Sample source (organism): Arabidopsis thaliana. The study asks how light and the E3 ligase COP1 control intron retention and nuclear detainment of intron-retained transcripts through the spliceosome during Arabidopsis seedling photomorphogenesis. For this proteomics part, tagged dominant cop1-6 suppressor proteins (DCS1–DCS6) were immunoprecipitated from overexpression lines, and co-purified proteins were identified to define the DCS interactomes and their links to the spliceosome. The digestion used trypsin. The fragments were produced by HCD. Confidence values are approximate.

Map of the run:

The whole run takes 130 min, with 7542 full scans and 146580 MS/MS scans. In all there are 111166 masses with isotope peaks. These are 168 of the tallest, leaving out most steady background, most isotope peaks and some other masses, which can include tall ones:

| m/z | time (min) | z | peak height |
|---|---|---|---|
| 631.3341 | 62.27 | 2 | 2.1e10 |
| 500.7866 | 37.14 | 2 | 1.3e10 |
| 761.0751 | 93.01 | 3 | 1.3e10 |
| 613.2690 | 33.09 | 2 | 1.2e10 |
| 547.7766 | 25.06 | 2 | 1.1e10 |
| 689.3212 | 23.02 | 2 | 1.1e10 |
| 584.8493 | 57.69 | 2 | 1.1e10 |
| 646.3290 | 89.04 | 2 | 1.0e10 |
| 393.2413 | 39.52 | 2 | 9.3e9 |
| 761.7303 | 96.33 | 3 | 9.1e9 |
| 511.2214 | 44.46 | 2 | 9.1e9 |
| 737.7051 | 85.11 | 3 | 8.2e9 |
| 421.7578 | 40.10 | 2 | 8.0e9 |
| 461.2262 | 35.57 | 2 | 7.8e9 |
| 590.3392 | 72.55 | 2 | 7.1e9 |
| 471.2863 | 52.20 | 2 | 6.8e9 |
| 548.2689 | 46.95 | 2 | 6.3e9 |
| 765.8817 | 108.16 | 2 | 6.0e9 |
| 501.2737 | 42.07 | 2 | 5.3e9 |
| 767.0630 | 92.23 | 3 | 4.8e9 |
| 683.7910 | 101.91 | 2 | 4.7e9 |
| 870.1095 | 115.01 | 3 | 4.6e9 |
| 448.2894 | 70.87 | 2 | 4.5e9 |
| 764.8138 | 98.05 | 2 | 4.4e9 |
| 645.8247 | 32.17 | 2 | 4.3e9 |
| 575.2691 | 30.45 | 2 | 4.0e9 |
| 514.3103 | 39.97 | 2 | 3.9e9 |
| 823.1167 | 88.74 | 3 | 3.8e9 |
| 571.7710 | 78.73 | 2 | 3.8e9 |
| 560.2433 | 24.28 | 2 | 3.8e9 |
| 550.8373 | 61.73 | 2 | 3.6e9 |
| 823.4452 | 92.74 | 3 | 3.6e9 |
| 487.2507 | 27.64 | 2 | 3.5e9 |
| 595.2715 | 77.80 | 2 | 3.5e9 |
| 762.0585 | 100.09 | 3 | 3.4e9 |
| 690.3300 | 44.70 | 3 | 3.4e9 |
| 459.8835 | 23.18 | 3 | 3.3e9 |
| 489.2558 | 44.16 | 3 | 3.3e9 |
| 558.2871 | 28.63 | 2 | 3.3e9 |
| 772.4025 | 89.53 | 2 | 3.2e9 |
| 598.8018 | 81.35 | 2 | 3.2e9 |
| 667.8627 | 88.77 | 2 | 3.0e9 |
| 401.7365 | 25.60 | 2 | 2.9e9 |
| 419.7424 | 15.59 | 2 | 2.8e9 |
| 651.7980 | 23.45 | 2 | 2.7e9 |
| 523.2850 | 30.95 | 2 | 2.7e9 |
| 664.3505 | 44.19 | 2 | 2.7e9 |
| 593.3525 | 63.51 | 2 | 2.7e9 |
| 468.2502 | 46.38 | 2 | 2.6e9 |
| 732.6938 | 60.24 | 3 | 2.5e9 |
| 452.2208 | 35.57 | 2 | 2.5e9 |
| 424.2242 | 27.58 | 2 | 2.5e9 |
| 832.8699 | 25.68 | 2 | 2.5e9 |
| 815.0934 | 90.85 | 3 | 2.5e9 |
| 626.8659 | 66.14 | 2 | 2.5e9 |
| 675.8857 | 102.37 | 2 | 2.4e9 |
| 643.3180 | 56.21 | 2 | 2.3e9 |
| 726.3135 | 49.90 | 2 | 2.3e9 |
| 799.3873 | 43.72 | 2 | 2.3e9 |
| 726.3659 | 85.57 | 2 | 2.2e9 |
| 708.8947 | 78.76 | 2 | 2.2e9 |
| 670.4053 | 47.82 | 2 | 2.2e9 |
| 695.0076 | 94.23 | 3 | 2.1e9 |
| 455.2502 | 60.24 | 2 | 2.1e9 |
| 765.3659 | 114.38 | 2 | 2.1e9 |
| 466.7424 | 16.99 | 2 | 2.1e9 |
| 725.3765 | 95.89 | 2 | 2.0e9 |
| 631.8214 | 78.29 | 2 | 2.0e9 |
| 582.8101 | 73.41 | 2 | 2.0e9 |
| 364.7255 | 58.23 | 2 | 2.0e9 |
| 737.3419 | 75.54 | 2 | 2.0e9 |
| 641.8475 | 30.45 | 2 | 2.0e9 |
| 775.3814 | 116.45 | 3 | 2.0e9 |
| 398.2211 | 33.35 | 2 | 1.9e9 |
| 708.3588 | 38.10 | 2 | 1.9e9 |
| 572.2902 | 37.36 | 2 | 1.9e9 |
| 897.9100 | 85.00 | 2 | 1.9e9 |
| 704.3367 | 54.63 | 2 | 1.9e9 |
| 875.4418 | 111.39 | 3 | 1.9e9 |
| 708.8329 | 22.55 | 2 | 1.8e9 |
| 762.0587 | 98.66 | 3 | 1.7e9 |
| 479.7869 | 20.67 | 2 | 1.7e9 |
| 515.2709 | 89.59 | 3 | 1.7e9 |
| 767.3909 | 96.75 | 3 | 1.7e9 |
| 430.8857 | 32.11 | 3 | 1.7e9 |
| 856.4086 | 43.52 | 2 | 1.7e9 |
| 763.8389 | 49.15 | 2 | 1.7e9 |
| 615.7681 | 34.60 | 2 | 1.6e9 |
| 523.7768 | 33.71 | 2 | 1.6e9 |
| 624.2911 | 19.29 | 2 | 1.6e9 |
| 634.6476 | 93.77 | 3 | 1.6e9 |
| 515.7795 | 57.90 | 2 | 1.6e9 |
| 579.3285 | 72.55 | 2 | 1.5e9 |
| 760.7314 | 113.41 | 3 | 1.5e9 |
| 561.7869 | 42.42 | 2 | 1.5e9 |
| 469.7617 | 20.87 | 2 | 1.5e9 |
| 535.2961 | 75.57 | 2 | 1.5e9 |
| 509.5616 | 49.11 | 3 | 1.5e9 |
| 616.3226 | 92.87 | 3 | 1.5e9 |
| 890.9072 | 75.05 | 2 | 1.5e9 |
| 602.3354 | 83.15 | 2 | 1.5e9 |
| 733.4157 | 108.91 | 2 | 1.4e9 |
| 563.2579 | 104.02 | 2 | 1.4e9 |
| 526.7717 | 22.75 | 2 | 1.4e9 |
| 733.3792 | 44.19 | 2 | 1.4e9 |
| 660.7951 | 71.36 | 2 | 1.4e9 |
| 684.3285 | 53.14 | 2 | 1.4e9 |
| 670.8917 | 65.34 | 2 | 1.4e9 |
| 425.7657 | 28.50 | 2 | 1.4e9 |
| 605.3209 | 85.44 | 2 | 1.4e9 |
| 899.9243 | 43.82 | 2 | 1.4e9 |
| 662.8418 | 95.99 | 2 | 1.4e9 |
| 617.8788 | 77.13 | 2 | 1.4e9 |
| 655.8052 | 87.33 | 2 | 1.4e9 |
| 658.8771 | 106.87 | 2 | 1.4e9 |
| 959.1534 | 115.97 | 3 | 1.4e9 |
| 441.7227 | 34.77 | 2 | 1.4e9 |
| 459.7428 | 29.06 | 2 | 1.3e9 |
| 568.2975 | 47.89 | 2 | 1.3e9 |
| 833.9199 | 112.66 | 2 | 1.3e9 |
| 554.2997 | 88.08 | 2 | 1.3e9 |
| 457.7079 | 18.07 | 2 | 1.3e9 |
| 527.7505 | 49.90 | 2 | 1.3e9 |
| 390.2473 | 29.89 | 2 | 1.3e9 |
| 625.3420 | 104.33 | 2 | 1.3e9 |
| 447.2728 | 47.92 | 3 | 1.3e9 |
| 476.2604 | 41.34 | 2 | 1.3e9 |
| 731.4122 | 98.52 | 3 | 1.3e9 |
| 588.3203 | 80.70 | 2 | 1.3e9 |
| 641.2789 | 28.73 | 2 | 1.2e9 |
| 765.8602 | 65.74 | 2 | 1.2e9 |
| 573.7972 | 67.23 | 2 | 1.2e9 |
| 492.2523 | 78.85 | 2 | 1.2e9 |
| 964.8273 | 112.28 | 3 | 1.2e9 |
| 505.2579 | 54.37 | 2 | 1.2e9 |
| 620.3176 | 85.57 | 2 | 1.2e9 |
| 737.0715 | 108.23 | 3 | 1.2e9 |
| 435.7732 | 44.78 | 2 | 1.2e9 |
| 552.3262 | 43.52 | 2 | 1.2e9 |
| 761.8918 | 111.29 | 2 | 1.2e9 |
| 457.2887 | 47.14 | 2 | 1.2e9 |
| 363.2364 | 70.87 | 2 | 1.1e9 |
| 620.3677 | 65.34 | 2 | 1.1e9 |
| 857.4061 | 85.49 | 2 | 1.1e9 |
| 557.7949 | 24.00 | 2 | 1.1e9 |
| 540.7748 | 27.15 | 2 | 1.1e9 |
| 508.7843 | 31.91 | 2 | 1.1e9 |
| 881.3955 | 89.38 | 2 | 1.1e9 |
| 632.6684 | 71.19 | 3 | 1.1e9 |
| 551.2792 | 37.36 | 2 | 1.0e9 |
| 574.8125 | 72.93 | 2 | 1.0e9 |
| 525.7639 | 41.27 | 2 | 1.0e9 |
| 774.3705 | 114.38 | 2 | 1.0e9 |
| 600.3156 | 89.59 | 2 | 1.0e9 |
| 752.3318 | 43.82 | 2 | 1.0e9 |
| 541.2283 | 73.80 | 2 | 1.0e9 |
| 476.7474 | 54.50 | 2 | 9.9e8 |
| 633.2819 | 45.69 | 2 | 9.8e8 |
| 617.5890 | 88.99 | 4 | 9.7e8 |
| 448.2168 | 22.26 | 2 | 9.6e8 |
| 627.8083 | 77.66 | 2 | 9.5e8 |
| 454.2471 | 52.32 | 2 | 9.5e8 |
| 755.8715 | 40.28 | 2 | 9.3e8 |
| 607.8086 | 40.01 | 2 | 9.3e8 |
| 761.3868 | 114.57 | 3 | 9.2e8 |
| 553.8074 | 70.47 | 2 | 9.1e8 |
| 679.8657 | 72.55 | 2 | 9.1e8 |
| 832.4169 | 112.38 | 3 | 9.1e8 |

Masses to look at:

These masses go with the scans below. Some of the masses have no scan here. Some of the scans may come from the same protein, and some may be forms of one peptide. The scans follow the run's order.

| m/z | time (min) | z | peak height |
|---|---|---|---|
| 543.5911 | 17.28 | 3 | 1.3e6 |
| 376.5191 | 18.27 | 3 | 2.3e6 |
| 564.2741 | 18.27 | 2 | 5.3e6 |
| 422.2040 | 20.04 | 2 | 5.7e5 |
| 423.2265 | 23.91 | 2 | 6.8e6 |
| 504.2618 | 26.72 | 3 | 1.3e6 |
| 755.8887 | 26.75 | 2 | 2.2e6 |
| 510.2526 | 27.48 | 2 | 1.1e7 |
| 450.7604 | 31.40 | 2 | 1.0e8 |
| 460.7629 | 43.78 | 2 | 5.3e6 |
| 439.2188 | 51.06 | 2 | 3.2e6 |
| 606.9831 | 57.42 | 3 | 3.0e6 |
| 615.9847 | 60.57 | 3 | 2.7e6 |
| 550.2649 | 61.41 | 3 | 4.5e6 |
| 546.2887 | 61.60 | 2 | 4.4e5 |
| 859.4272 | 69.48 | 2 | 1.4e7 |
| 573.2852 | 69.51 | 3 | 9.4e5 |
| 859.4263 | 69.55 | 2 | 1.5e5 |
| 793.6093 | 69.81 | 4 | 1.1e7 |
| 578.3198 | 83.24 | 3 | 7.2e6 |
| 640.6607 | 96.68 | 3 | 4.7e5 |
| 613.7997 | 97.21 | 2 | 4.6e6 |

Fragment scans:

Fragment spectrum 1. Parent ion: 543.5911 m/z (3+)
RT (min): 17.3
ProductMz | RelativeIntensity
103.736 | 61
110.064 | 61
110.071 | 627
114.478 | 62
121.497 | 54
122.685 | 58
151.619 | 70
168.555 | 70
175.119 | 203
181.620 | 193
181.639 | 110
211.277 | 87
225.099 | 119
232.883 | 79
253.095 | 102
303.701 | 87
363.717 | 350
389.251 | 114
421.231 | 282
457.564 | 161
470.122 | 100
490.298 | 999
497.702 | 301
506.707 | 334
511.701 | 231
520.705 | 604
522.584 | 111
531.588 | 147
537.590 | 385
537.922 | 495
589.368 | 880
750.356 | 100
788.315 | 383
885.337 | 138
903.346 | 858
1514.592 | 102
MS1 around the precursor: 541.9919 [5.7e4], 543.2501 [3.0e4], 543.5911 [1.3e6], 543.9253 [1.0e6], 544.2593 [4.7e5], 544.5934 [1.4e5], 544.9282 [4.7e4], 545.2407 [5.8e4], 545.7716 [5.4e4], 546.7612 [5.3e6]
Peptide matches:
1. EESRGNDDHVTTIR, very strong, 99%
Source protein: 14-3-3-like protein GF14 phi (GRF4, P46077)
Interpreted peaks: 175.119 (y(1)) | 389.251 (y(3)) | 490.298 (y(4)) | 589.368 (y(5)) | 363.717 (y(6)++) | 421.231 (y(7)++) | 457.564 (y(12)+++) | 750.356 (y(13)++) | 788.315 (b(7)) | 903.346 (b(8)) | 520.705 (b(9)++) | 885.337 (b(8)-H2O) | 511.701 (b(9)-H2O++) | 537.590 (precursor-H2O+++) | 537.922 (precursor-NH3+++) | 225.099 (int DH-CO) | 253.095 (int DH) | 110.071 (H immonium)

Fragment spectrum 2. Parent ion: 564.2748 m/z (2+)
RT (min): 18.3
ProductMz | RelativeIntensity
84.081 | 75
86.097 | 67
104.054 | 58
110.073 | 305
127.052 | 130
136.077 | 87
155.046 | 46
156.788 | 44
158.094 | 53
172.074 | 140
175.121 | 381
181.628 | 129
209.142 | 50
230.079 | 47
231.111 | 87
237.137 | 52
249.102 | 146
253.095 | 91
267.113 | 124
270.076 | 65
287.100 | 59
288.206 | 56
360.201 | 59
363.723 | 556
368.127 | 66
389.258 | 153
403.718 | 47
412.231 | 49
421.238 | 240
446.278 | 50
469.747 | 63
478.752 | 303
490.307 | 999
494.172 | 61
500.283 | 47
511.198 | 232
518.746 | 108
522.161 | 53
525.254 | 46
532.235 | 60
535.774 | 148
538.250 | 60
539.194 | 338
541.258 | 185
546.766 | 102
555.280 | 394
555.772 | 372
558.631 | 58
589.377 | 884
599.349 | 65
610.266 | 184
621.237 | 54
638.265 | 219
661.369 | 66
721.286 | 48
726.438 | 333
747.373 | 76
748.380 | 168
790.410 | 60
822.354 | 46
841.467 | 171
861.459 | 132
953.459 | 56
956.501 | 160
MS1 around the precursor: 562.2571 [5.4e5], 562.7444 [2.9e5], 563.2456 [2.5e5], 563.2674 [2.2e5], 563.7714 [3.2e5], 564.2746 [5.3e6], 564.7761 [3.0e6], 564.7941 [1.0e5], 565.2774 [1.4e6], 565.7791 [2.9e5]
Against scan 1, the neutral mass is about 501.22 Da lighter. Recurring here: scan 1's y(1), y(3), y(4), y(5), y(6)++ and y(7)++. Moved by the same mass: that scan's b(7) to 287.100 (b(3) here).
Peptide matches:
1. GNDDHVTTIR, very strong, 99%
Source protein: 14-3-3-like protein GF14 phi (GRF4, P46077)
Interpreted peaks: 175.121 (y(1)) | 288.206 (y(2)) | 389.258 (y(3)) | 490.307 (y(4)) | 589.377 (y(5)) | 726.438 (y(6)) | 363.723 (y(6)++) | 841.467 (y(7)) | 421.238 (y(7)++) | 956.501 (y(8)) | 478.752 (y(8)++) | 535.774 (y(9)++) | 172.074 (b(2)) | 287.100 (b(3)) | 539.194 (b(5)) | 638.265 (b(6)) | 158.094 (y(1)-NH3) | 412.231 (y(7)-H2O++) | 469.747 (y(8)-H2O++) | 155.046 (b(2)-NH3) | 270.076 (b(3)-NH3) | 621.237 (b(6)-NH3) | 822.354 (b(8)-H2O) | 511.198 (a(5)) | 610.266 (a(6)) | 555.280 (precursor-H2O++) | 555.772 (precursor-NH3++) | 209.142 (int HV-CO) | 230.079 (int ND) | 237.137 (int HV) | 253.095 (int DH) | 368.127 (int DDH) | 86.097 (L/I immonium) | 110.073 (H immonium)

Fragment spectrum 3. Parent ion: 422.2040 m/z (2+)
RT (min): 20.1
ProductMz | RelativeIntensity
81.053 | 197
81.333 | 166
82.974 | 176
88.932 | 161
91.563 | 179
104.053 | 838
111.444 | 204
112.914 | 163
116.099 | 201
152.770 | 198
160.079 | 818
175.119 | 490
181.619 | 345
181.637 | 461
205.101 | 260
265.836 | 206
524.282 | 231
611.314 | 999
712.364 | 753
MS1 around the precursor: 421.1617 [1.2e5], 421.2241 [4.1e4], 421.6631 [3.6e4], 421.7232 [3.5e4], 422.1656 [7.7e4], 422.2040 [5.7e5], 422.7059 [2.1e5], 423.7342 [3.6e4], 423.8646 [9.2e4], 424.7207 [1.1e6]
Peptide matches:
1. MTSSYVR, very strong, 98%
Source protein: hypothetical protein (AT9943_LOCUS7852, A0A7G2EEC1)
Interpreted peaks: 175.119 (y(1)) | 524.282 (y(4)) | 611.314 (y(5)) | 712.364 (y(6)) | 205.101 (a(2)) | 104.053 (M immonium)

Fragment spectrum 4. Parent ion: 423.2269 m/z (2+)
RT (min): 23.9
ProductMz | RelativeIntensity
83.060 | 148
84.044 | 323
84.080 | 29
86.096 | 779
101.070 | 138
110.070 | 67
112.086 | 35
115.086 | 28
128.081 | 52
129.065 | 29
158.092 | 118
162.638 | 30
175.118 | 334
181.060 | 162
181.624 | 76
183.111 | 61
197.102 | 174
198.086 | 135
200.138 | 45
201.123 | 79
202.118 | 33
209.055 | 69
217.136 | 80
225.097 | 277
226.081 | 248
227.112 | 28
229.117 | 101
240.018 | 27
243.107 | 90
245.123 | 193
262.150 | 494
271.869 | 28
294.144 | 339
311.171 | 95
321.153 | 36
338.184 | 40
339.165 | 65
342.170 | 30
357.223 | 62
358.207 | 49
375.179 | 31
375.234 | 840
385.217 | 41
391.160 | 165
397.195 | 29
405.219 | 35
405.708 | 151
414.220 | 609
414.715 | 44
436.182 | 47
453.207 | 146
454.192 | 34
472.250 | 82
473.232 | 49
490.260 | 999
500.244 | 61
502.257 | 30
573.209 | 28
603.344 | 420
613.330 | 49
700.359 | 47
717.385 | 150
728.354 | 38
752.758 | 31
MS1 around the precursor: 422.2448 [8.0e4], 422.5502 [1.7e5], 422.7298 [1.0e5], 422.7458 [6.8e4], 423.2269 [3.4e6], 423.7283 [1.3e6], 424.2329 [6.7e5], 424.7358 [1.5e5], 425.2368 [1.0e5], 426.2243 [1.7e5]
Peptide matches:
1. QNIDISR, very strong, 99%
Source protein: hypothetical protein (AT9943_LOCUS7852, A0A7G2EEC1)
Interpreted peaks: 175.118 (y(1)) | 262.150 (y(2)) | 375.234 (y(3)) | 490.260 (y(4)) | 603.344 (y(5)) | 717.385 (y(6)) | 243.107 (b(2)) | 158.092 (y(1)-NH3) | 245.123 (y(2)-NH3) | 357.223 (y(3)-H2O) | 358.207 (y(3)-NH3) | 472.250 (y(4)-H2O) | 473.232 (y(4)-NH3) | 700.359 (y(6)-NH3) | 225.097 (b(2)-H2O) | 226.081 (b(2)-NH3) | 338.184 (b(3)-H2O) | 339.165 (b(3)-NH3) | 453.207 (b(4)-H2O) | 454.192 (b(4)-NH3) | 101.070 (a(1)) | 414.220 (precursor-H2O++) | 414.715 (precursor-NH3++) | 183.111 (int IS-H2O) | 201.123 (int IS) | 229.117 (int ID) | 84.044 (Q-NH3 immonium) | 86.096 (L/I immonium) | 112.086 (R-NH3 immonium)

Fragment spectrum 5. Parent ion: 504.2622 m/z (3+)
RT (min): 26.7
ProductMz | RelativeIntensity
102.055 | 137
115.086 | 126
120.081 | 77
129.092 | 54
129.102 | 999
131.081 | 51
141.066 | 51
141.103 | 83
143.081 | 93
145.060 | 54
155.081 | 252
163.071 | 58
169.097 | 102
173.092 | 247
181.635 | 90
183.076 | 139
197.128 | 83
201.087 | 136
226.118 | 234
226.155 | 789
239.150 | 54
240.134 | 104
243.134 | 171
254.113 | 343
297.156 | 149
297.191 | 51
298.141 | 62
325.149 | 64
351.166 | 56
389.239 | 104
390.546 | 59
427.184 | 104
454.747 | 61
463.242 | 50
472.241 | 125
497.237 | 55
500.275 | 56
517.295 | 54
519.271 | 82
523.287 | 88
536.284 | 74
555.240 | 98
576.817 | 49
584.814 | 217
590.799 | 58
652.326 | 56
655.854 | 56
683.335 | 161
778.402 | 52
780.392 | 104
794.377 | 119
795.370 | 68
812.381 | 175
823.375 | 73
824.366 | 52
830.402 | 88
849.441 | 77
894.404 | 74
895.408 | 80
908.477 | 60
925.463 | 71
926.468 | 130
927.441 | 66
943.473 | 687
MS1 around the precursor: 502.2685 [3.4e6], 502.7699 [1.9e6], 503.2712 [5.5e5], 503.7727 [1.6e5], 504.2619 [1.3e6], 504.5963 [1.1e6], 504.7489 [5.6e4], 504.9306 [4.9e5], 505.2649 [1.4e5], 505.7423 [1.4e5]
Peptide matches:
1. EAAAPKPAEEQKEI, strong, 90%
Source protein: 14-3-3-like protein GF14 phi (GRF4, P46077)
Interpreted peaks: 389.239 (y(3)) | 517.295 (y(4)) | 943.473 (y(8)) | 472.241 (y(8)++) | 536.284 (y(9)++) | 584.814 (y(10)++) | 655.854 (y(12)++) | 201.087 (b(2)) | 243.134 (y(2)-H2O) | 500.275 (y(4)-NH3) | 925.463 (y(8)-H2O) | 183.076 (b(2)-H2O) | 254.113 (b(3)-H2O) | 325.149 (b(4)-H2O) | 102.055 (a(1)) | 173.092 (a(2)) | 240.134 (int AAP) | 297.191 (int APK) | 298.141 (int PAE) | 427.184 (int PAEE) | 523.287 (int PKPAE) | 555.240 (int PAEEQ) | 652.326 (int PKPAEE) | 683.335 (int PAEEQK)

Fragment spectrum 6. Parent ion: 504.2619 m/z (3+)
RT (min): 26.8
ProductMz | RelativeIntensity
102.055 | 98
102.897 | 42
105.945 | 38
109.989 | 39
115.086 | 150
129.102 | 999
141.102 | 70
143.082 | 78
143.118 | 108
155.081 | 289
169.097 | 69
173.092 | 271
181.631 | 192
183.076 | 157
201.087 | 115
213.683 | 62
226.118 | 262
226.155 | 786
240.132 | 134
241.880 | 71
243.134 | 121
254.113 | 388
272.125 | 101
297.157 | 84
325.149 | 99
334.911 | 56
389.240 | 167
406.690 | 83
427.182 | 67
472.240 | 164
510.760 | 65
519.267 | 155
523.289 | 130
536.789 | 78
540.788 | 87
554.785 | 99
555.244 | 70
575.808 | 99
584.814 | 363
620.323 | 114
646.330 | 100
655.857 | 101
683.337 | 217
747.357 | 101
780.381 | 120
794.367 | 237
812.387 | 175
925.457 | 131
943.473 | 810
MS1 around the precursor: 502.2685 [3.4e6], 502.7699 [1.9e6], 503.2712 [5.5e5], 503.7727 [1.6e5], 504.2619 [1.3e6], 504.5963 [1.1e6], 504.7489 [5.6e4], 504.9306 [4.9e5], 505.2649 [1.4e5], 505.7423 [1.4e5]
Same precursor as scan 5 and at about the same time. Recurring here: that scan's b(2), y(3), y(8), y(8)++, y(10)++ and y(12)++.
Peptide matches:
1. EAAAPKPAEEQKEI, strong, 90%
Source protein: 14-3-3-like protein GF14 phi (GRF4, P46077)
Interpreted peaks: 389.240 (y(3)) | 943.473 (y(8)) | 472.240 (y(8)++) | 584.814 (y(10)++) | 655.857 (y(12)++) | 201.087 (b(2)) | 272.125 (b(3)) | 243.134 (y(2)-H2O) | 925.457 (y(8)-H2O) | 575.808 (y(10)-H2O++) | 183.076 (b(2)-H2O) | 254.113 (b(3)-H2O) | 325.149 (b(4)-H2O) | 102.055 (a(1)) | 173.092 (a(2)) | 240.132 (int AAP) | 427.182 (int PAEE) | 523.289 (int PKPAE) | 555.244 (int PAEEQ) | 683.337 (int PAEEQK)

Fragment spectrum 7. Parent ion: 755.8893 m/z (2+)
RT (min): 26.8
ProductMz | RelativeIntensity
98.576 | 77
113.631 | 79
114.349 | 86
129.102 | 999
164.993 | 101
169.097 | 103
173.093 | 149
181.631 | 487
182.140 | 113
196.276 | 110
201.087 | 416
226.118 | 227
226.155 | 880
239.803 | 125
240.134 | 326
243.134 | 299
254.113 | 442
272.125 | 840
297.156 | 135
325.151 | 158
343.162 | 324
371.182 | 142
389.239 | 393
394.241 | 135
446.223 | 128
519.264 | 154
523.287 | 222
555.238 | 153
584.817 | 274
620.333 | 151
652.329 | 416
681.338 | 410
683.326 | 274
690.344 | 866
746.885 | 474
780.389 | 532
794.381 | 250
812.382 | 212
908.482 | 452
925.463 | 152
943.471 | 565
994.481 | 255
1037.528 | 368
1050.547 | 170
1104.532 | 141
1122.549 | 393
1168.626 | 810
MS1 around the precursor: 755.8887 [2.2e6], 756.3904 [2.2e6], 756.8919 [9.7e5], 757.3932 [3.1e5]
Same neutral mass as scan 6, at another charge and at about the same time. Recurring here: that scan's b(2), b(3), y(3), y(8) and y(10)++.
Peptide matches:
1. EAAAPKPAEEQKEI, very strong, 99%
Source protein: 14-3-3-like protein GF14 phi (GRF4, P46077)
Interpreted peaks: 389.239 (y(3)) | 943.471 (y(8)) | 1168.626 (y(10)) | 584.817 (y(10)++) | 620.333 (y(11)++) | 201.087 (b(2)) | 272.125 (b(3)) | 343.162 (b(4)) | 994.481 (b(10)) | 1122.549 (b(11)) | 690.344 (b(13)++) | 243.134 (y(2)-H2O) | 925.463 (y(8)-H2O) | 254.113 (b(3)-H2O) | 325.151 (b(4)-H2O) | 1104.532 (b(11)-H2O) | 681.338 (b(13)-H2O++) | 173.093 (a(2)) | 746.885 (precursor-H2O++) | 169.097 (int AP) | 226.155 (int PK) | 240.134 (int AAP) | 523.287 (int PKPAE) | 555.238 (int PAEEQ) | 652.329 (int PKPAEE)

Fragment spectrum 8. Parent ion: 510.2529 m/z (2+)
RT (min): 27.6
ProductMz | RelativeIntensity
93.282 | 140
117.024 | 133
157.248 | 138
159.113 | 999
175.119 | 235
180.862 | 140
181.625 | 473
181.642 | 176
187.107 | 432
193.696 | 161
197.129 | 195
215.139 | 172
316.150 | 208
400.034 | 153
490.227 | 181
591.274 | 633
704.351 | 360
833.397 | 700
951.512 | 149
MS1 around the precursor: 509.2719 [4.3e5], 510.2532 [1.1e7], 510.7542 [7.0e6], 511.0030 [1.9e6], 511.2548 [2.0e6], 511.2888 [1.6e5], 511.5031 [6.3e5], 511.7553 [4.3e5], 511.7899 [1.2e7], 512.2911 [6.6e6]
Peptide matches:
1. SVEITEADR, very strong, 99%
Source protein: hypothetical protein (AT9943_LOCUS7852, A0A7G2EEC1)
Interpreted peaks: 175.119 (y(1)) | 490.227 (y(4)) | 591.274 (y(5)) | 704.351 (y(6)) | 833.397 (y(7)) | 187.107 (b(2)) | 316.150 (b(3)) | 159.113 (a(2)) | 197.129 (int IT-H2O) | 215.139 (int IT)

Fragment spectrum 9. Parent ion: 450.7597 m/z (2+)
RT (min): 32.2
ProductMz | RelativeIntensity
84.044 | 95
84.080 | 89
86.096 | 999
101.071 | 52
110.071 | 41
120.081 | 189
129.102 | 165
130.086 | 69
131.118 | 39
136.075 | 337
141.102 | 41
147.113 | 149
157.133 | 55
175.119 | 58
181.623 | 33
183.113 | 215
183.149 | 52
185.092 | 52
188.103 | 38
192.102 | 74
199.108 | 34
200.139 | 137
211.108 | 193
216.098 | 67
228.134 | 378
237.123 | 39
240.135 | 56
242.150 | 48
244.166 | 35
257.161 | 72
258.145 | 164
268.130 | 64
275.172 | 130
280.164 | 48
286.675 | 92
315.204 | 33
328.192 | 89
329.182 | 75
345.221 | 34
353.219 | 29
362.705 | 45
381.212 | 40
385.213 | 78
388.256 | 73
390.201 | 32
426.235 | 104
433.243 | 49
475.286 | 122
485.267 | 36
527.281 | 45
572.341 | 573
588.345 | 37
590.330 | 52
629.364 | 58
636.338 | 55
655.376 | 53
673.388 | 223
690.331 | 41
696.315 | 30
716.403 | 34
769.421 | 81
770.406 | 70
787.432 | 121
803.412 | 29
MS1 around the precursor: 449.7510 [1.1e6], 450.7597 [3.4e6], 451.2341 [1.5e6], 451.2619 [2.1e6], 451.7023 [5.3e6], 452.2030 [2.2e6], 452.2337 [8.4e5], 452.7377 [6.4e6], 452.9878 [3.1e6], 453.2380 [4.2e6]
Peptide matches:
1. LNTPSLQK, very strong, 99%
Source protein: hypothetical protein (AT9943_LOCUS7852, A0A7G2EEC1)
Interpreted peaks: 147.113 (y(1)) | 275.172 (y(2)) | 388.256 (y(3)) | 475.286 (y(4)) | 572.341 (y(5)) | 286.675 (y(5)++) | 673.388 (y(6)) | 787.432 (y(7)) | 228.134 (b(2)) | 329.182 (b(3)) | 426.235 (b(4)) | 129.102 (y(1)-H2O) | 130.086 (y(1)-NH3) | 257.161 (y(2)-H2O) | 258.145 (y(2)-NH3) | 655.376 (y(6)-H2O) | 328.192 (y(6)-H2O++) | 769.421 (y(7)-H2O) | 770.406 (y(7)-NH3) | 385.213 (y(7)-H2O++) | 211.108 (b(2)-NH3) | 200.139 (a(2)) | 185.092 (int PS) | 188.103 (int NT-CO) | 199.108 (int TP) | 216.098 (int NT) | 242.150 (int LQ) | 84.044 (Q-NH3 immonium) | 84.080 (K-NH3 immonium) | 86.096 (L/I immonium) | 101.071 (Q immonium)

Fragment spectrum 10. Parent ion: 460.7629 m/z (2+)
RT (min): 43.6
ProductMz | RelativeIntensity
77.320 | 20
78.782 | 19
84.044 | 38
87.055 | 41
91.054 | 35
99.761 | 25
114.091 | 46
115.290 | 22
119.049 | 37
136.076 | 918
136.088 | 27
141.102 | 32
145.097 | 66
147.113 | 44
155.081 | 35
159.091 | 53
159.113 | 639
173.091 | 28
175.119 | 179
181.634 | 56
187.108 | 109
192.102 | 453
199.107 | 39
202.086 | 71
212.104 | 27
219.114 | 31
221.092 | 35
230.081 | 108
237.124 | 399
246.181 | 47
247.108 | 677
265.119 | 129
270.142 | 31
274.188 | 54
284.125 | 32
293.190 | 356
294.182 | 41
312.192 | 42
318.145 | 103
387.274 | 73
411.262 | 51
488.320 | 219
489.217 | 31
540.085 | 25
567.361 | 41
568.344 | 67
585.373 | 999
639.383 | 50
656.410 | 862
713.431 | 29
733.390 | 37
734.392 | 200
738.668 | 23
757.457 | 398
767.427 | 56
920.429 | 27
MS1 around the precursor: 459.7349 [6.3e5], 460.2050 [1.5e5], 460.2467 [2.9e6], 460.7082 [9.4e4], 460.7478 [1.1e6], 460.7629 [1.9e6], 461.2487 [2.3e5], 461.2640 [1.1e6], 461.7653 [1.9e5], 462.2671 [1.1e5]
Peptide matches:
1. YTAPTLVR, very strong, 99%
Source protein: Acetyl-coenzyme A synthetase, chloroplastic/glyoxysomal (ACS, B9DGD6)
Interpreted peaks: 175.119 (y(1)) | 274.188 (y(2)) | 387.274 (y(3)) | 488.320 (y(4)) | 585.373 (y(5)) | 293.190 (y(5)++) | 656.410 (y(6)) | 757.457 (y(7)) | 265.119 (b(2)) | 567.361 (y(5)-H2O) | 568.344 (y(5)-NH3) | 639.383 (y(6)-NH3) | 247.108 (b(2)-H2O) | 318.145 (b(3)-H2O) | 237.124 (a(2)) | 145.097 (int TA-CO) | 155.081 (int TA-H2O) | 173.091 (int TA) | 199.107 (int PT) | 294.182 (int PTL-H2O) | 312.192 (int PTL) | 411.262 (int PTLV) | 136.076 (Y immonium)

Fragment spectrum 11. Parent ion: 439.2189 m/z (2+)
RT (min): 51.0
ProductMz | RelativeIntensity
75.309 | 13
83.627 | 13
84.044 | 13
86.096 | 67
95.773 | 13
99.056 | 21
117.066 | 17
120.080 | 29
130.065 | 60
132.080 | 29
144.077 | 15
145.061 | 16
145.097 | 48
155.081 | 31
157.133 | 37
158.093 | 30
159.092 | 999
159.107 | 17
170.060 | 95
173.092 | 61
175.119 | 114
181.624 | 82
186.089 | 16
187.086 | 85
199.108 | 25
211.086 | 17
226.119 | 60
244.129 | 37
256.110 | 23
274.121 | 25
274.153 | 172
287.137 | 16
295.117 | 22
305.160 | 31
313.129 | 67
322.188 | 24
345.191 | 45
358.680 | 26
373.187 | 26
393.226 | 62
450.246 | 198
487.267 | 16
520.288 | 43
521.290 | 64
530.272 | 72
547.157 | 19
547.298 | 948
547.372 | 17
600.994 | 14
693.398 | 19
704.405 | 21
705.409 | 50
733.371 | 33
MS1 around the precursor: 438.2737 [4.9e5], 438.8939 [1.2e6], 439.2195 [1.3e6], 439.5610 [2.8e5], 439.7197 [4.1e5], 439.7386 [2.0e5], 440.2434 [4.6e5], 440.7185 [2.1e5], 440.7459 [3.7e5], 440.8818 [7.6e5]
Peptide matches:
1. GSWPGAFR, very strong, 99%
Source protein: Acetyl-coenzyme A synthetase, chloroplastic/glyoxysomal (ACS, B9DGD6)
Interpreted peaks: 175.119 (y(1)) | 322.188 (y(2)) | 393.226 (y(3)) | 450.246 (y(4)) | 547.298 (y(5)) | 274.153 (y(5)++) | 733.371 (y(6)) | 145.061 (b(2)) | 158.093 (y(1)-NH3) | 305.160 (y(2)-NH3) | 530.272 (y(5)-NH3) | 358.680 (y(6)-NH3++) | 313.129 (b(3)-H2O) | 117.066 (a(2)) | 155.081 (int PG) | 226.119 (int PGA) | 256.110 (int SW-H2O) | 274.121 (int SW) | 373.187 (int PGAF) | 120.080 (F immonium) | 159.092 (W immonium)

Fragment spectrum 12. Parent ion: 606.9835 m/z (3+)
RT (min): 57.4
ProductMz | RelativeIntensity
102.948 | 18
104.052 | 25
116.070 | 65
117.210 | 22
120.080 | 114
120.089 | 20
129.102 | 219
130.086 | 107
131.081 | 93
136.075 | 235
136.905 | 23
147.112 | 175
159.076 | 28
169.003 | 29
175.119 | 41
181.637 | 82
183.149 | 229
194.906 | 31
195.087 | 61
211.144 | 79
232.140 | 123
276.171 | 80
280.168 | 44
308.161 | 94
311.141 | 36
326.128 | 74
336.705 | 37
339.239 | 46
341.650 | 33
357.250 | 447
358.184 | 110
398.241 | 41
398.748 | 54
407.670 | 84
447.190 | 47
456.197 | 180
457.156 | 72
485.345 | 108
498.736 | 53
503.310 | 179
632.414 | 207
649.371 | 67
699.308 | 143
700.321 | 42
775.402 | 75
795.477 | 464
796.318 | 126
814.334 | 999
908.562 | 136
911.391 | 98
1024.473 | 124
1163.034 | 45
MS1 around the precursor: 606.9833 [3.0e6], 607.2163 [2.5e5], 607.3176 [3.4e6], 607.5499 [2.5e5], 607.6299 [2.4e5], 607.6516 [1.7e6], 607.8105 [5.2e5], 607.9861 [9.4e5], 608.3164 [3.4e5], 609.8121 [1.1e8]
Peptide matches:
1. SNRPEDDPLYFKPIK, very strong, 99%
Source protein: RING-type E3 ubiquitin transferase (At1g52780, F4IEK8)
Interpreted peaks: 147.112 (y(1)) | 357.250 (y(3)) | 485.345 (y(4)) | 632.414 (y(5)) | 795.477 (y(6)) | 398.241 (y(6)++) | 908.562 (y(7)) | 503.310 (y(8)++) | 358.184 (b(3)) | 699.308 (b(6)) | 814.334 (b(7)) | 407.670 (b(7)++) | 911.391 (b(8)) | 456.197 (b(8)++) | 1024.473 (b(9)) | 129.102 (y(1)-H2O) | 130.086 (y(1)-NH3) | 339.239 (y(3)-H2O) | 796.318 (b(7)-H2O) | 447.190 (b(8)-H2O++) | 183.149 (int PL-CO) | 211.144 (int PL) | 276.171 (int FK) | 311.141 (int YF) | 457.156 (int PEDD) | 649.371 (int PLYFK) | 120.080 (F immonium) | 136.075 (Y immonium)

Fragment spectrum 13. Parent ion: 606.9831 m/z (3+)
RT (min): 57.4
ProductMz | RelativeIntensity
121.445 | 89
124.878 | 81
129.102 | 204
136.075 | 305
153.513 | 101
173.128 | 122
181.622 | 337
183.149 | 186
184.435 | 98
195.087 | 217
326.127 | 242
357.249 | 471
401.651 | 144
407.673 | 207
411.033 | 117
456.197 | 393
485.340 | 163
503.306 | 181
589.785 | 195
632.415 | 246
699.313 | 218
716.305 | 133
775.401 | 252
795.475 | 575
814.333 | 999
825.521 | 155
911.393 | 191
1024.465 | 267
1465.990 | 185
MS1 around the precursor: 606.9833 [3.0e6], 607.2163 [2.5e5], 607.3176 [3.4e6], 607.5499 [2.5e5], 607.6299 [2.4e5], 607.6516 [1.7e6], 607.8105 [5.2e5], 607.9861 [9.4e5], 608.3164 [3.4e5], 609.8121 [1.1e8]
Same precursor as scan 12 and at about the same time. The peaks in common include scan 12's b(8), b(8)++, b(9), y(3), y(4), y(5), y(6) and y(8)++.
Peptide matches:
1. SNRPEDDPLYFKPIK, very strong, 99%
Source protein: RING-type E3 ubiquitin transferase (At1g52780, F4IEK8)
Interpreted peaks: 357.249 (y(3)) | 485.340 (y(4)) | 632.415 (y(5)) | 795.475 (y(6)) | 503.306 (y(8)++) | 699.313 (b(6)) | 814.333 (b(7)) | 407.673 (b(7)++) | 911.393 (b(8)) | 456.197 (b(8)++) | 1024.465 (b(9)) | 129.102 (y(1)-H2O) | 136.075 (Y immonium)

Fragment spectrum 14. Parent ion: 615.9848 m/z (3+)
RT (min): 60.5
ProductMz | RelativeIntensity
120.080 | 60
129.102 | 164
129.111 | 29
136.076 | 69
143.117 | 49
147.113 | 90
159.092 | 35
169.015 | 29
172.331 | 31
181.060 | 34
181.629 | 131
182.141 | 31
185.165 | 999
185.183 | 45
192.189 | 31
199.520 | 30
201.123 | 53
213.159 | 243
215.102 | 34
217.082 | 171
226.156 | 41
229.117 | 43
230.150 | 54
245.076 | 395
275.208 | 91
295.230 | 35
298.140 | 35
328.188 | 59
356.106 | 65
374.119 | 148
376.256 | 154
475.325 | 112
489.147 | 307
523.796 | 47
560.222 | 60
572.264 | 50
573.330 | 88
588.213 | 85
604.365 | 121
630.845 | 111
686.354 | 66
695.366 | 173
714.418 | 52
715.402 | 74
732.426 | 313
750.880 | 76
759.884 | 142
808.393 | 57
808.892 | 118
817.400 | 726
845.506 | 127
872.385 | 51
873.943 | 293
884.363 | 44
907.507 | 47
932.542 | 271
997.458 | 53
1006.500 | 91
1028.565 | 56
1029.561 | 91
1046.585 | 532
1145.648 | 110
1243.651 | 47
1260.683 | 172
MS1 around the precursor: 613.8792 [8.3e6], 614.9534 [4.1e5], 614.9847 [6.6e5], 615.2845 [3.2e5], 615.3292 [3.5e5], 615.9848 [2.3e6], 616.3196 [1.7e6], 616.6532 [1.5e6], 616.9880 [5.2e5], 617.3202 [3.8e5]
Peptide matches:
1. VLDEEDVNSIQEVTKK, very strong, 99%
Source protein: hypothetical protein (AT9943_LOCUS7852, A0A7G2EEC1)
Interpreted peaks: 147.113 (y(1)) | 275.208 (y(2)) | 376.256 (y(3)) | 475.325 (y(4)) | 604.365 (y(5)) | 732.426 (y(6)) | 845.506 (y(7)) | 932.542 (y(8)) | 1046.585 (y(9)) | 523.796 (y(9)++) | 1145.648 (y(10)) | 573.330 (y(10)++) | 1260.683 (y(11)) | 630.845 (y(11)++) | 695.366 (y(12)++) | 759.884 (y(13)++) | 817.400 (y(14)++) | 873.943 (y(15)++) | 213.159 (b(2)) | 328.188 (b(3)) | 129.102 (y(1)-H2O) | 714.418 (y(6)-H2O) | 715.402 (y(6)-NH3) | 1028.565 (y(9)-H2O) | 1029.561 (y(9)-NH3) | 1243.651 (y(11)-NH3) | 686.354 (y(12)-H2O++) | 750.880 (y(13)-H2O++) | 808.393 (y(14)-H2O++) | 808.892 (y(14)-NH3++) | 185.165 (a(2)) | 201.123 (int SI) | 215.102 (int DV) | 217.082 (int DE-CO) | 229.117 (int LD) | 230.150 (int TK) | 245.076 (int DE) | 356.106 (int DEE-H2O) | 374.119 (int DEE) | 489.147 (int DEED)

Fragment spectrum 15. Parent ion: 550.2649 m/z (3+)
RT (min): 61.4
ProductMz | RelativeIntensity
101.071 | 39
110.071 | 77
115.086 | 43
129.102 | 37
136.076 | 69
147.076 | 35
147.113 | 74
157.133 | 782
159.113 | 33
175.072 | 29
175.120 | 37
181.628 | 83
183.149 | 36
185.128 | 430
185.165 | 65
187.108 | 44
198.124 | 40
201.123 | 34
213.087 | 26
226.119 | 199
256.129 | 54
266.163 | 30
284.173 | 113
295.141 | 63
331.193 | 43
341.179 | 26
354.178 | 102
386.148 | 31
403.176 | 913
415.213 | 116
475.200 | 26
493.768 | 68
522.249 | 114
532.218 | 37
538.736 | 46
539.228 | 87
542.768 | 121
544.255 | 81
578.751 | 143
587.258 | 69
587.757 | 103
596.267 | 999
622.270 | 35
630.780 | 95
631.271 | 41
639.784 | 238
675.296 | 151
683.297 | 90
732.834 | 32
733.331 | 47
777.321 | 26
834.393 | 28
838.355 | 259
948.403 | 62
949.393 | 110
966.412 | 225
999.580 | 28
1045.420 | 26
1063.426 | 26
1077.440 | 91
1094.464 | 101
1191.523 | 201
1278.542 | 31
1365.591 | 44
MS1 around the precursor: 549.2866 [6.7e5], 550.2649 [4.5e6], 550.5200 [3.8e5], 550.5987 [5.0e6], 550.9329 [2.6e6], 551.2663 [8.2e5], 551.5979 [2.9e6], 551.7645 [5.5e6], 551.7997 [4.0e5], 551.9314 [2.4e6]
Peptide matches:
1. ALVSSPQQYMEMHK, very strong, 99%
Source protein: Acetyl-coenzyme A synthetase, chloroplastic/glyoxysomal (ACS, B9DGD6)
Interpreted peaks: 147.113 (y(1)) | 284.173 (y(2)) | 415.213 (y(3)) | 544.255 (y(4)) | 675.296 (y(5)) | 838.355 (y(6)) | 966.412 (y(7)) | 1094.464 (y(8)) | 1191.523 (y(9)) | 596.267 (y(9)++) | 1278.542 (y(10)) | 639.784 (y(10)++) | 683.297 (y(11)++) | 732.834 (y(12)++) | 185.128 (b(2)) | 129.102 (y(1)-H2O) | 266.163 (y(2)-H2O) | 948.403 (y(7)-H2O) | 949.393 (y(7)-NH3) | 475.200 (y(7)-NH3++) | 1077.440 (y(8)-NH3) | 538.736 (y(8)-H2O++) | 539.228 (y(8)-NH3++) | 587.258 (y(9)-H2O++) | 587.757 (y(9)-NH3++) | 630.780 (y(10)-H2O++) | 631.271 (y(10)-NH3++) | 157.133 (a(2)) | 147.076 (int SS-CO) | 159.113 (int VS-CO) | 175.072 (int SS) | 187.108 (int VS) | 198.124 (int PQ-CO) | 226.119 (int PQ) | 354.178 (int PQQ) | 777.321 (int PQQYME) | 101.071 (Q immonium) | 110.071 (H immonium) | 136.076 (Y immonium) | 733.331 (y(12)++ isotope)

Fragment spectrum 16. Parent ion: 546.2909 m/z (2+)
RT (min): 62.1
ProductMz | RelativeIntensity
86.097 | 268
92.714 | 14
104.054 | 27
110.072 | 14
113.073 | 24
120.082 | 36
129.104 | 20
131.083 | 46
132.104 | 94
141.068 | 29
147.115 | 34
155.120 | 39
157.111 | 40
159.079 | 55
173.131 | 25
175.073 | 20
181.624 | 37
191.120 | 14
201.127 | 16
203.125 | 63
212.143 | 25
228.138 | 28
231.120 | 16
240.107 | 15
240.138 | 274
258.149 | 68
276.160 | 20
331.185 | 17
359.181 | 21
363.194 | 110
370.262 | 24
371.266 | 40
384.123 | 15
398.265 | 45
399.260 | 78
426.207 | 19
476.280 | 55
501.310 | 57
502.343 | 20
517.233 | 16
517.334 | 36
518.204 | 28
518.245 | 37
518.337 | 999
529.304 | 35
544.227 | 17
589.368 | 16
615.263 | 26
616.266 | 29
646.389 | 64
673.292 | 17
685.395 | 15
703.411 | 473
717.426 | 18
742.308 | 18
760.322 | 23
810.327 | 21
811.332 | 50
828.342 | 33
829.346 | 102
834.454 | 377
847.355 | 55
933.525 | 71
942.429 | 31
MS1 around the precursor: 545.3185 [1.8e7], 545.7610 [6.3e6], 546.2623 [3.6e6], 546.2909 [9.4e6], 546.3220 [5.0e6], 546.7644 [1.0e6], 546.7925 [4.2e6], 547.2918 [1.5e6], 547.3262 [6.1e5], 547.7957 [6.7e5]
Peptide matches:
1. GTVMGGLLSEK, very strong, 99%
Source protein: hypothetical protein (AT9943_LOCUS7852, A0A7G2EEC1)
Interpreted peaks: 147.115 (y(1)) | 276.160 (y(2)) | 363.194 (y(3)) | 476.280 (y(4)) | 589.368 (y(5)) | 646.389 (y(6)) | 703.411 (y(7)) | 834.454 (y(8)) | 933.525 (y(9)) | 159.079 (b(2)) | 258.149 (b(3)) | 129.104 (y(1)-H2O) | 685.395 (y(7)-H2O) | 141.068 (b(2)-H2O) | 240.138 (b(3)-H2O) | 131.083 (a(2)) | 173.131 (int TV-CO) | 201.127 (int TV) | 203.125 (int VM-CO) | 228.138 (int GGL) | 231.120 (int VM) | 359.181 (int MGGL) | 86.097 (L/I immonium) | 104.054 (M immonium)

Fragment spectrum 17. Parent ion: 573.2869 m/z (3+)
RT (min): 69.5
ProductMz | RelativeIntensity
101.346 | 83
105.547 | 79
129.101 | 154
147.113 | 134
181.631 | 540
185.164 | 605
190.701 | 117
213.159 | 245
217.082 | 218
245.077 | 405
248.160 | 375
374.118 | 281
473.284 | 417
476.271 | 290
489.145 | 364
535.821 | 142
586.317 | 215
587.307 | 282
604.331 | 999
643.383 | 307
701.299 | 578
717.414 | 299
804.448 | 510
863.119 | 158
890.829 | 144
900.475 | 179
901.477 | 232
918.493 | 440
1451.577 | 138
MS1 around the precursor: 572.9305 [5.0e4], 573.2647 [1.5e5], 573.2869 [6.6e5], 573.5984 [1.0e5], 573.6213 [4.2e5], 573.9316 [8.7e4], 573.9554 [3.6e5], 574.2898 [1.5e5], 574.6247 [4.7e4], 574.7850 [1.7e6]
Relative to scan 14, this peptide measures about 128.09 Da lighter. The peaks in common include that scan's b(2) and y(1). Moved by the same mass: scan 14's y(3) to 248.160 (y(2) here), y(5) to 476.271 (y(4) here), y(6) to 604.331 (y(5) here), y(7) to 717.414 (y(6) here), y(8) to 804.448 (y(7) here).
Peptide matches:
1. VLDEEDVNSIQEVTK, very strong, 99%
Source protein: hypothetical protein (AT9943_LOCUS7852, A0A7G2EEC1)
Interpreted peaks: 147.113 (y(1)) | 248.160 (y(2)) | 476.271 (y(4)) | 604.331 (y(5)) | 717.414 (y(6)) | 804.448 (y(7)) | 918.493 (y(8)) | 213.159 (b(2)) | 701.299 (b(6)) | 129.101 (y(1)-H2O) | 586.317 (y(5)-H2O) | 587.307 (y(5)-NH3) | 900.475 (y(8)-H2O) | 185.164 (a(2)) | 217.082 (int DE-CO) | 245.077 (int DE) | 374.118 (int DEE) | 489.145 (int DEED)

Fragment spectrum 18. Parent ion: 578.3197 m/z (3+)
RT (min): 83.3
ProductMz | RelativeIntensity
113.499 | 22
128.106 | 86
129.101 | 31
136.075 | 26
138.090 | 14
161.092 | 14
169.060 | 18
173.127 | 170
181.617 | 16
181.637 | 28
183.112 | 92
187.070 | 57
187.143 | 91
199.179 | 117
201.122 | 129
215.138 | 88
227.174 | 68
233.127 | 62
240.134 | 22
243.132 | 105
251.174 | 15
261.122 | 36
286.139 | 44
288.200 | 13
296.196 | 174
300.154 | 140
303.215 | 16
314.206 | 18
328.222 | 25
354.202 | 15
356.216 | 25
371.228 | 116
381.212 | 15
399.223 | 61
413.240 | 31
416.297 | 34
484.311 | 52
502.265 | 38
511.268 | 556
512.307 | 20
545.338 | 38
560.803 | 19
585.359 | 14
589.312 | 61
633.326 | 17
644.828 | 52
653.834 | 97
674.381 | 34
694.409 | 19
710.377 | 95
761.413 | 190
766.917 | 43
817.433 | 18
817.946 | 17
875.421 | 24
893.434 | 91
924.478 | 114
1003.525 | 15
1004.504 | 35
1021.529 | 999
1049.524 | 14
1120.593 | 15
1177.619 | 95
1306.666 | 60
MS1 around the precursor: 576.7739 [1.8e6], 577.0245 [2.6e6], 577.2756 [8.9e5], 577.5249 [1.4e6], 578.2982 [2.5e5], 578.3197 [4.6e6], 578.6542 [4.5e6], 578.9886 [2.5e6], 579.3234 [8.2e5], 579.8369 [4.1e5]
Peptide matches:
1. VTLLEGVPYSEELRK, very strong, 99%
Source protein: Acetyl-coenzyme A synthetase, chloroplastic/glyoxysomal (ACS, B9DGD6)
Interpreted peaks: 303.215 (y(2)) | 416.297 (y(3)) | 545.338 (y(4)) | 674.381 (y(5)) | 761.413 (y(6)) | 381.212 (y(6)++) | 924.478 (y(7)) | 1021.529 (y(8)) | 511.268 (y(8)++) | 1120.593 (y(9)) | 560.803 (y(9)++) | 1177.619 (y(10)) | 589.312 (y(10)++) | 1306.666 (y(11)) | 653.834 (y(11)++) | 710.377 (y(12)++) | 766.917 (y(13)++) | 201.122 (b(2)) | 314.206 (b(3)) | 129.101 (y(1)-H2O) | 1003.525 (y(8)-H2O) | 1004.504 (y(8)-NH3) | 502.265 (y(8)-H2O++) | 644.828 (y(11)-H2O++) | 183.112 (b(2)-H2O) | 296.196 (b(3)-H2O) | 694.409 (b(7)-H2O) | 173.127 (a(2)) | 169.060 (int EG-H2O) | 187.070 (int EG) | 187.143 (int TL-CO) | 199.179 (int LL-CO) | 215.138 (int TL) | 227.174 (int LL) | 233.127 (int PY-CO) | 243.132 (int LE) | 261.122 (int PY) | 286.139 (int EGV) | 300.154 (int LEG) | 328.222 (int TLL) | 356.216 (int LLE) | 399.223 (int LEGV) | 413.240 (int LLEG) | 136.075 (Y immonium)

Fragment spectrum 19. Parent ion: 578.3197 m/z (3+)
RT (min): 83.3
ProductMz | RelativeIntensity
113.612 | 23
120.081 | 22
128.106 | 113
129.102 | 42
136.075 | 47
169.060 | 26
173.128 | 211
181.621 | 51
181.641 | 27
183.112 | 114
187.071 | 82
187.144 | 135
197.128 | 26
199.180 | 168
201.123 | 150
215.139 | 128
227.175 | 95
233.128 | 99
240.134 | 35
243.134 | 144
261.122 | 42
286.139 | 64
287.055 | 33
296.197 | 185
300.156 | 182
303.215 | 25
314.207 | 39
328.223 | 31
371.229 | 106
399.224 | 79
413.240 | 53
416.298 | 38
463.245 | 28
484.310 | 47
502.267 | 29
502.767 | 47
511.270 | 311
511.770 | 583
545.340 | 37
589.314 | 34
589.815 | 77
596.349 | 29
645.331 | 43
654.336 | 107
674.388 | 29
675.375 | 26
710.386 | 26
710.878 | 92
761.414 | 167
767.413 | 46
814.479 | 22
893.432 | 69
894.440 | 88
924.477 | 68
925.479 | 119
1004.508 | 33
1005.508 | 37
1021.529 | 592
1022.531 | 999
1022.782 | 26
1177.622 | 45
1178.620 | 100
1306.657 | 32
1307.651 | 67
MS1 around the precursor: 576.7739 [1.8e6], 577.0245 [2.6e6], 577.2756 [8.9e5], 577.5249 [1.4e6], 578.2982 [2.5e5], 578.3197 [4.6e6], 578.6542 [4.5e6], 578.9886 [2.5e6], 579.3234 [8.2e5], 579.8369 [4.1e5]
Same precursor as scan 18 and at about the same time. Recurring here: that scan's y(5), y(6), y(7), y(8), y(8)++, y(10), y(10)++ and y(11).
Peptide matches:
1. VTLLEGVPYSEELRK, very strong, 99%
Source protein: Acetyl-coenzyme A synthetase, chloroplastic/glyoxysomal (ACS, B9DGD6)
Interpreted peaks: 303.215 (y(2)) | 416.298 (y(3)) | 545.340 (y(4)) | 674.388 (y(5)) | 761.414 (y(6)) | 924.477 (y(7)) | 1021.529 (y(8)) | 511.270 (y(8)++) | 1177.622 (y(10)) | 589.314 (y(10)++) | 1306.657 (y(11)) | 201.123 (b(2)) | 314.207 (b(3)) | 129.102 (y(1)-H2O) | 1004.508 (y(8)-NH3) | 502.267 (y(8)-H2O++) | 183.112 (b(2)-H2O) | 296.197 (b(3)-H2O) | 173.128 (a(2)) | 286.139 (int EGV) | 300.156 (int LEG) | 328.223 (int TLL) | 399.224 (int LEGV) | 413.240 (int LLEG) | 136.075 (Y immonium) | 1005.508 (y(8)-NH3 isotope)

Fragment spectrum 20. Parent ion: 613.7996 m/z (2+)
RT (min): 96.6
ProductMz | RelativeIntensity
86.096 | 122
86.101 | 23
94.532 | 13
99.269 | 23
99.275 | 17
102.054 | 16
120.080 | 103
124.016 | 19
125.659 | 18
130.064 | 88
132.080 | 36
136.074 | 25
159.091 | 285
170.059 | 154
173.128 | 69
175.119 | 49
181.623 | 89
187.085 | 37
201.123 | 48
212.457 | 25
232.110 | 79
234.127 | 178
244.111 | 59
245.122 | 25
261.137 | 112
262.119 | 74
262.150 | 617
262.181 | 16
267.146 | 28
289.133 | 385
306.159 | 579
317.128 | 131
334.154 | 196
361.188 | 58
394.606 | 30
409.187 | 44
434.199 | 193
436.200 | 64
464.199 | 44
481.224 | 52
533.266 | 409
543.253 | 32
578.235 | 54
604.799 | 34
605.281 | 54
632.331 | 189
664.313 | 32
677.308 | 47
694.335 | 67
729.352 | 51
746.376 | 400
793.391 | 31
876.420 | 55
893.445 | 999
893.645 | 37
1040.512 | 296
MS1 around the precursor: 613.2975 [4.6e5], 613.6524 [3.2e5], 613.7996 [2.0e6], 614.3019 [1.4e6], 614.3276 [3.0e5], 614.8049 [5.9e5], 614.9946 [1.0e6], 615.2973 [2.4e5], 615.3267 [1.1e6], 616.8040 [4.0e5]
Peptide matches:
1. WFFNVVGDSR, very strong, 99%
Source protein: Acetyl-coenzyme A synthetase, chloroplastic/glyoxysomal (ACS, B9DGD6)
Interpreted peaks: 175.119 (y(1)) | 262.150 (y(2)) | 434.199 (y(4)) | 533.266 (y(5)) | 632.331 (y(6)) | 746.376 (y(7)) | 893.445 (y(8)) | 1040.512 (y(9)) | 334.154 (b(2)) | 481.224 (b(3)) | 694.335 (b(5)) | 245.122 (y(2)-NH3) | 729.352 (y(7)-NH3) | 876.420 (y(8)-NH3) | 578.235 (b(4)-NH3) | 677.308 (b(5)-NH3) | 306.159 (a(2)) | 604.799 (precursor-H2O++) | 605.281 (precursor-NH3++) | 262.119 (int FN) | 361.188 (int FNV) | 409.187 (int FFN) | 120.080 (F immonium) | 159.091 (W immonium)

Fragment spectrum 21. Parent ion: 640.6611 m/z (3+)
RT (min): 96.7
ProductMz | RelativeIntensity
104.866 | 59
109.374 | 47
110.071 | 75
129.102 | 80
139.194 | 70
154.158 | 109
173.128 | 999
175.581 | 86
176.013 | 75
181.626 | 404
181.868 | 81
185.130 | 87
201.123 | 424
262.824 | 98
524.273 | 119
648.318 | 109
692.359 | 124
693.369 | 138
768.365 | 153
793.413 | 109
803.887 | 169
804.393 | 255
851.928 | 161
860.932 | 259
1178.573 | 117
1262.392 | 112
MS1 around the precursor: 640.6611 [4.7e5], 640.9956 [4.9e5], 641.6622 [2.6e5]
Peptide matches:
1. SLLAEDLTFHTPAFTEK, strong, 90%
Source protein: RING-type E3 ubiquitin transferase (At1g52780, F4IEK8)
Interpreted peaks: 524.273 (y(4)) | 692.359 (y(6)) | 793.413 (y(7)) | 1178.573 (y(10)) | 768.365 (y(13)++) | 803.887 (y(14)++) | 201.123 (b(2)) | 129.102 (y(1)-H2O) | 851.928 (y(15)-NH3++) | 173.128 (a(2)) | 185.130 (int LA) | 110.071 (H immonium) | 804.393 (y(14)++ isotope)

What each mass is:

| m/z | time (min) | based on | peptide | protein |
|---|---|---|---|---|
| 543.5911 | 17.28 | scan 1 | EESRGNDDHVTTIR | GRF4 |
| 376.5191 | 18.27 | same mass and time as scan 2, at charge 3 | GNDDHVTTIR | GRF4 |
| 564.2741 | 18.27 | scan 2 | GNDDHVTTIR | GRF4 |
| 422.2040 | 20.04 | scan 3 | MTSSYVR | hypothetical protein (A0A7G2EEC1) |
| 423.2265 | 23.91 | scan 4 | QNIDISR | hypothetical protein (A0A7G2EEC1) |
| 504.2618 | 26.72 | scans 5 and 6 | EAAAPKPAEEQKEI | GRF4 |
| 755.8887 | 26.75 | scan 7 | EAAAPKPAEEQKEI | GRF4 |
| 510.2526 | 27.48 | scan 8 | SVEITEADR | hypothetical protein (A0A7G2EEC1) |
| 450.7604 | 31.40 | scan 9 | LNTPSLQK | hypothetical protein (A0A7G2EEC1) |
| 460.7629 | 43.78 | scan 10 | YTAPTLVR | ACS |
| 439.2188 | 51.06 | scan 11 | GSWPGAFR | ACS |
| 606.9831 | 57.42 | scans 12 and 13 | SNRPEDDPLYFKPIK | RING-type E3 ubiquitin transferase (F4IEK8) |
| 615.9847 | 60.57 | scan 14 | VLDEEDVNSIQEVTKK | hypothetical protein (A0A7G2EEC1) |
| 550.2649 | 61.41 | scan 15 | ALVSSPQQYMEMHK | ACS |
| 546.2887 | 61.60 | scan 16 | GTVMGGLLSEK | hypothetical protein (A0A7G2EEC1) |
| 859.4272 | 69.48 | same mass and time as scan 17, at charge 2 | VLDEEDVNSIQEVTK | hypothetical protein (A0A7G2EEC1) |
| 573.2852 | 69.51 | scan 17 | VLDEEDVNSIQEVTK | hypothetical protein (A0A7G2EEC1) |
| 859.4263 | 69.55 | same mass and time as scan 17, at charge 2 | VLDEEDVNSIQEVTK | hypothetical protein (A0A7G2EEC1) |
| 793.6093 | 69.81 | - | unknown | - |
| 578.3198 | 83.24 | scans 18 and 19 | VTLLEGVPYSEELRK | ACS |
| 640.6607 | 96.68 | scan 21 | SLLAEDLTFHTPAFTEK | RING-type E3 ubiquitin transferase (F4IEK8) |
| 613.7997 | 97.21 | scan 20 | WFFNVVGDSR | ACS |

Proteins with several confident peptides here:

- Scans 1, 2, 5, 6 and 7: 3 peptides of 14-3-3-like protein GF14 phi (GRF4, P46077). These scans cover residues 79-92 and 254-267 of its 267 residues.
- Scans 3, 4, 8, 9, 14, 16 and 17: 7 peptides of hypothetical protein (AT9943_LOCUS7852, A0A7G2EEC1). These scans cover residues 37-45, 140-153, 248-258, 273-280 and 351-366 of its 2252 residues.
- Scans 10, 11, 15, 18, 19 and 20: 5 peptides of Acetyl-coenzyme A synthetase, chloroplastic/glyoxysomal (ACS, B9DGD6). These scans cover residues 102-115, 451-458, 493-502, 564-571 and 659-673 of its 743 residues.
- Scans 12, 13 and 21: 2 peptides of RING-type E3 ubiquitin transferase (At1g52780, F4IEK8). These scans cover residues 554-570 and 705-719 of its 1059 residues.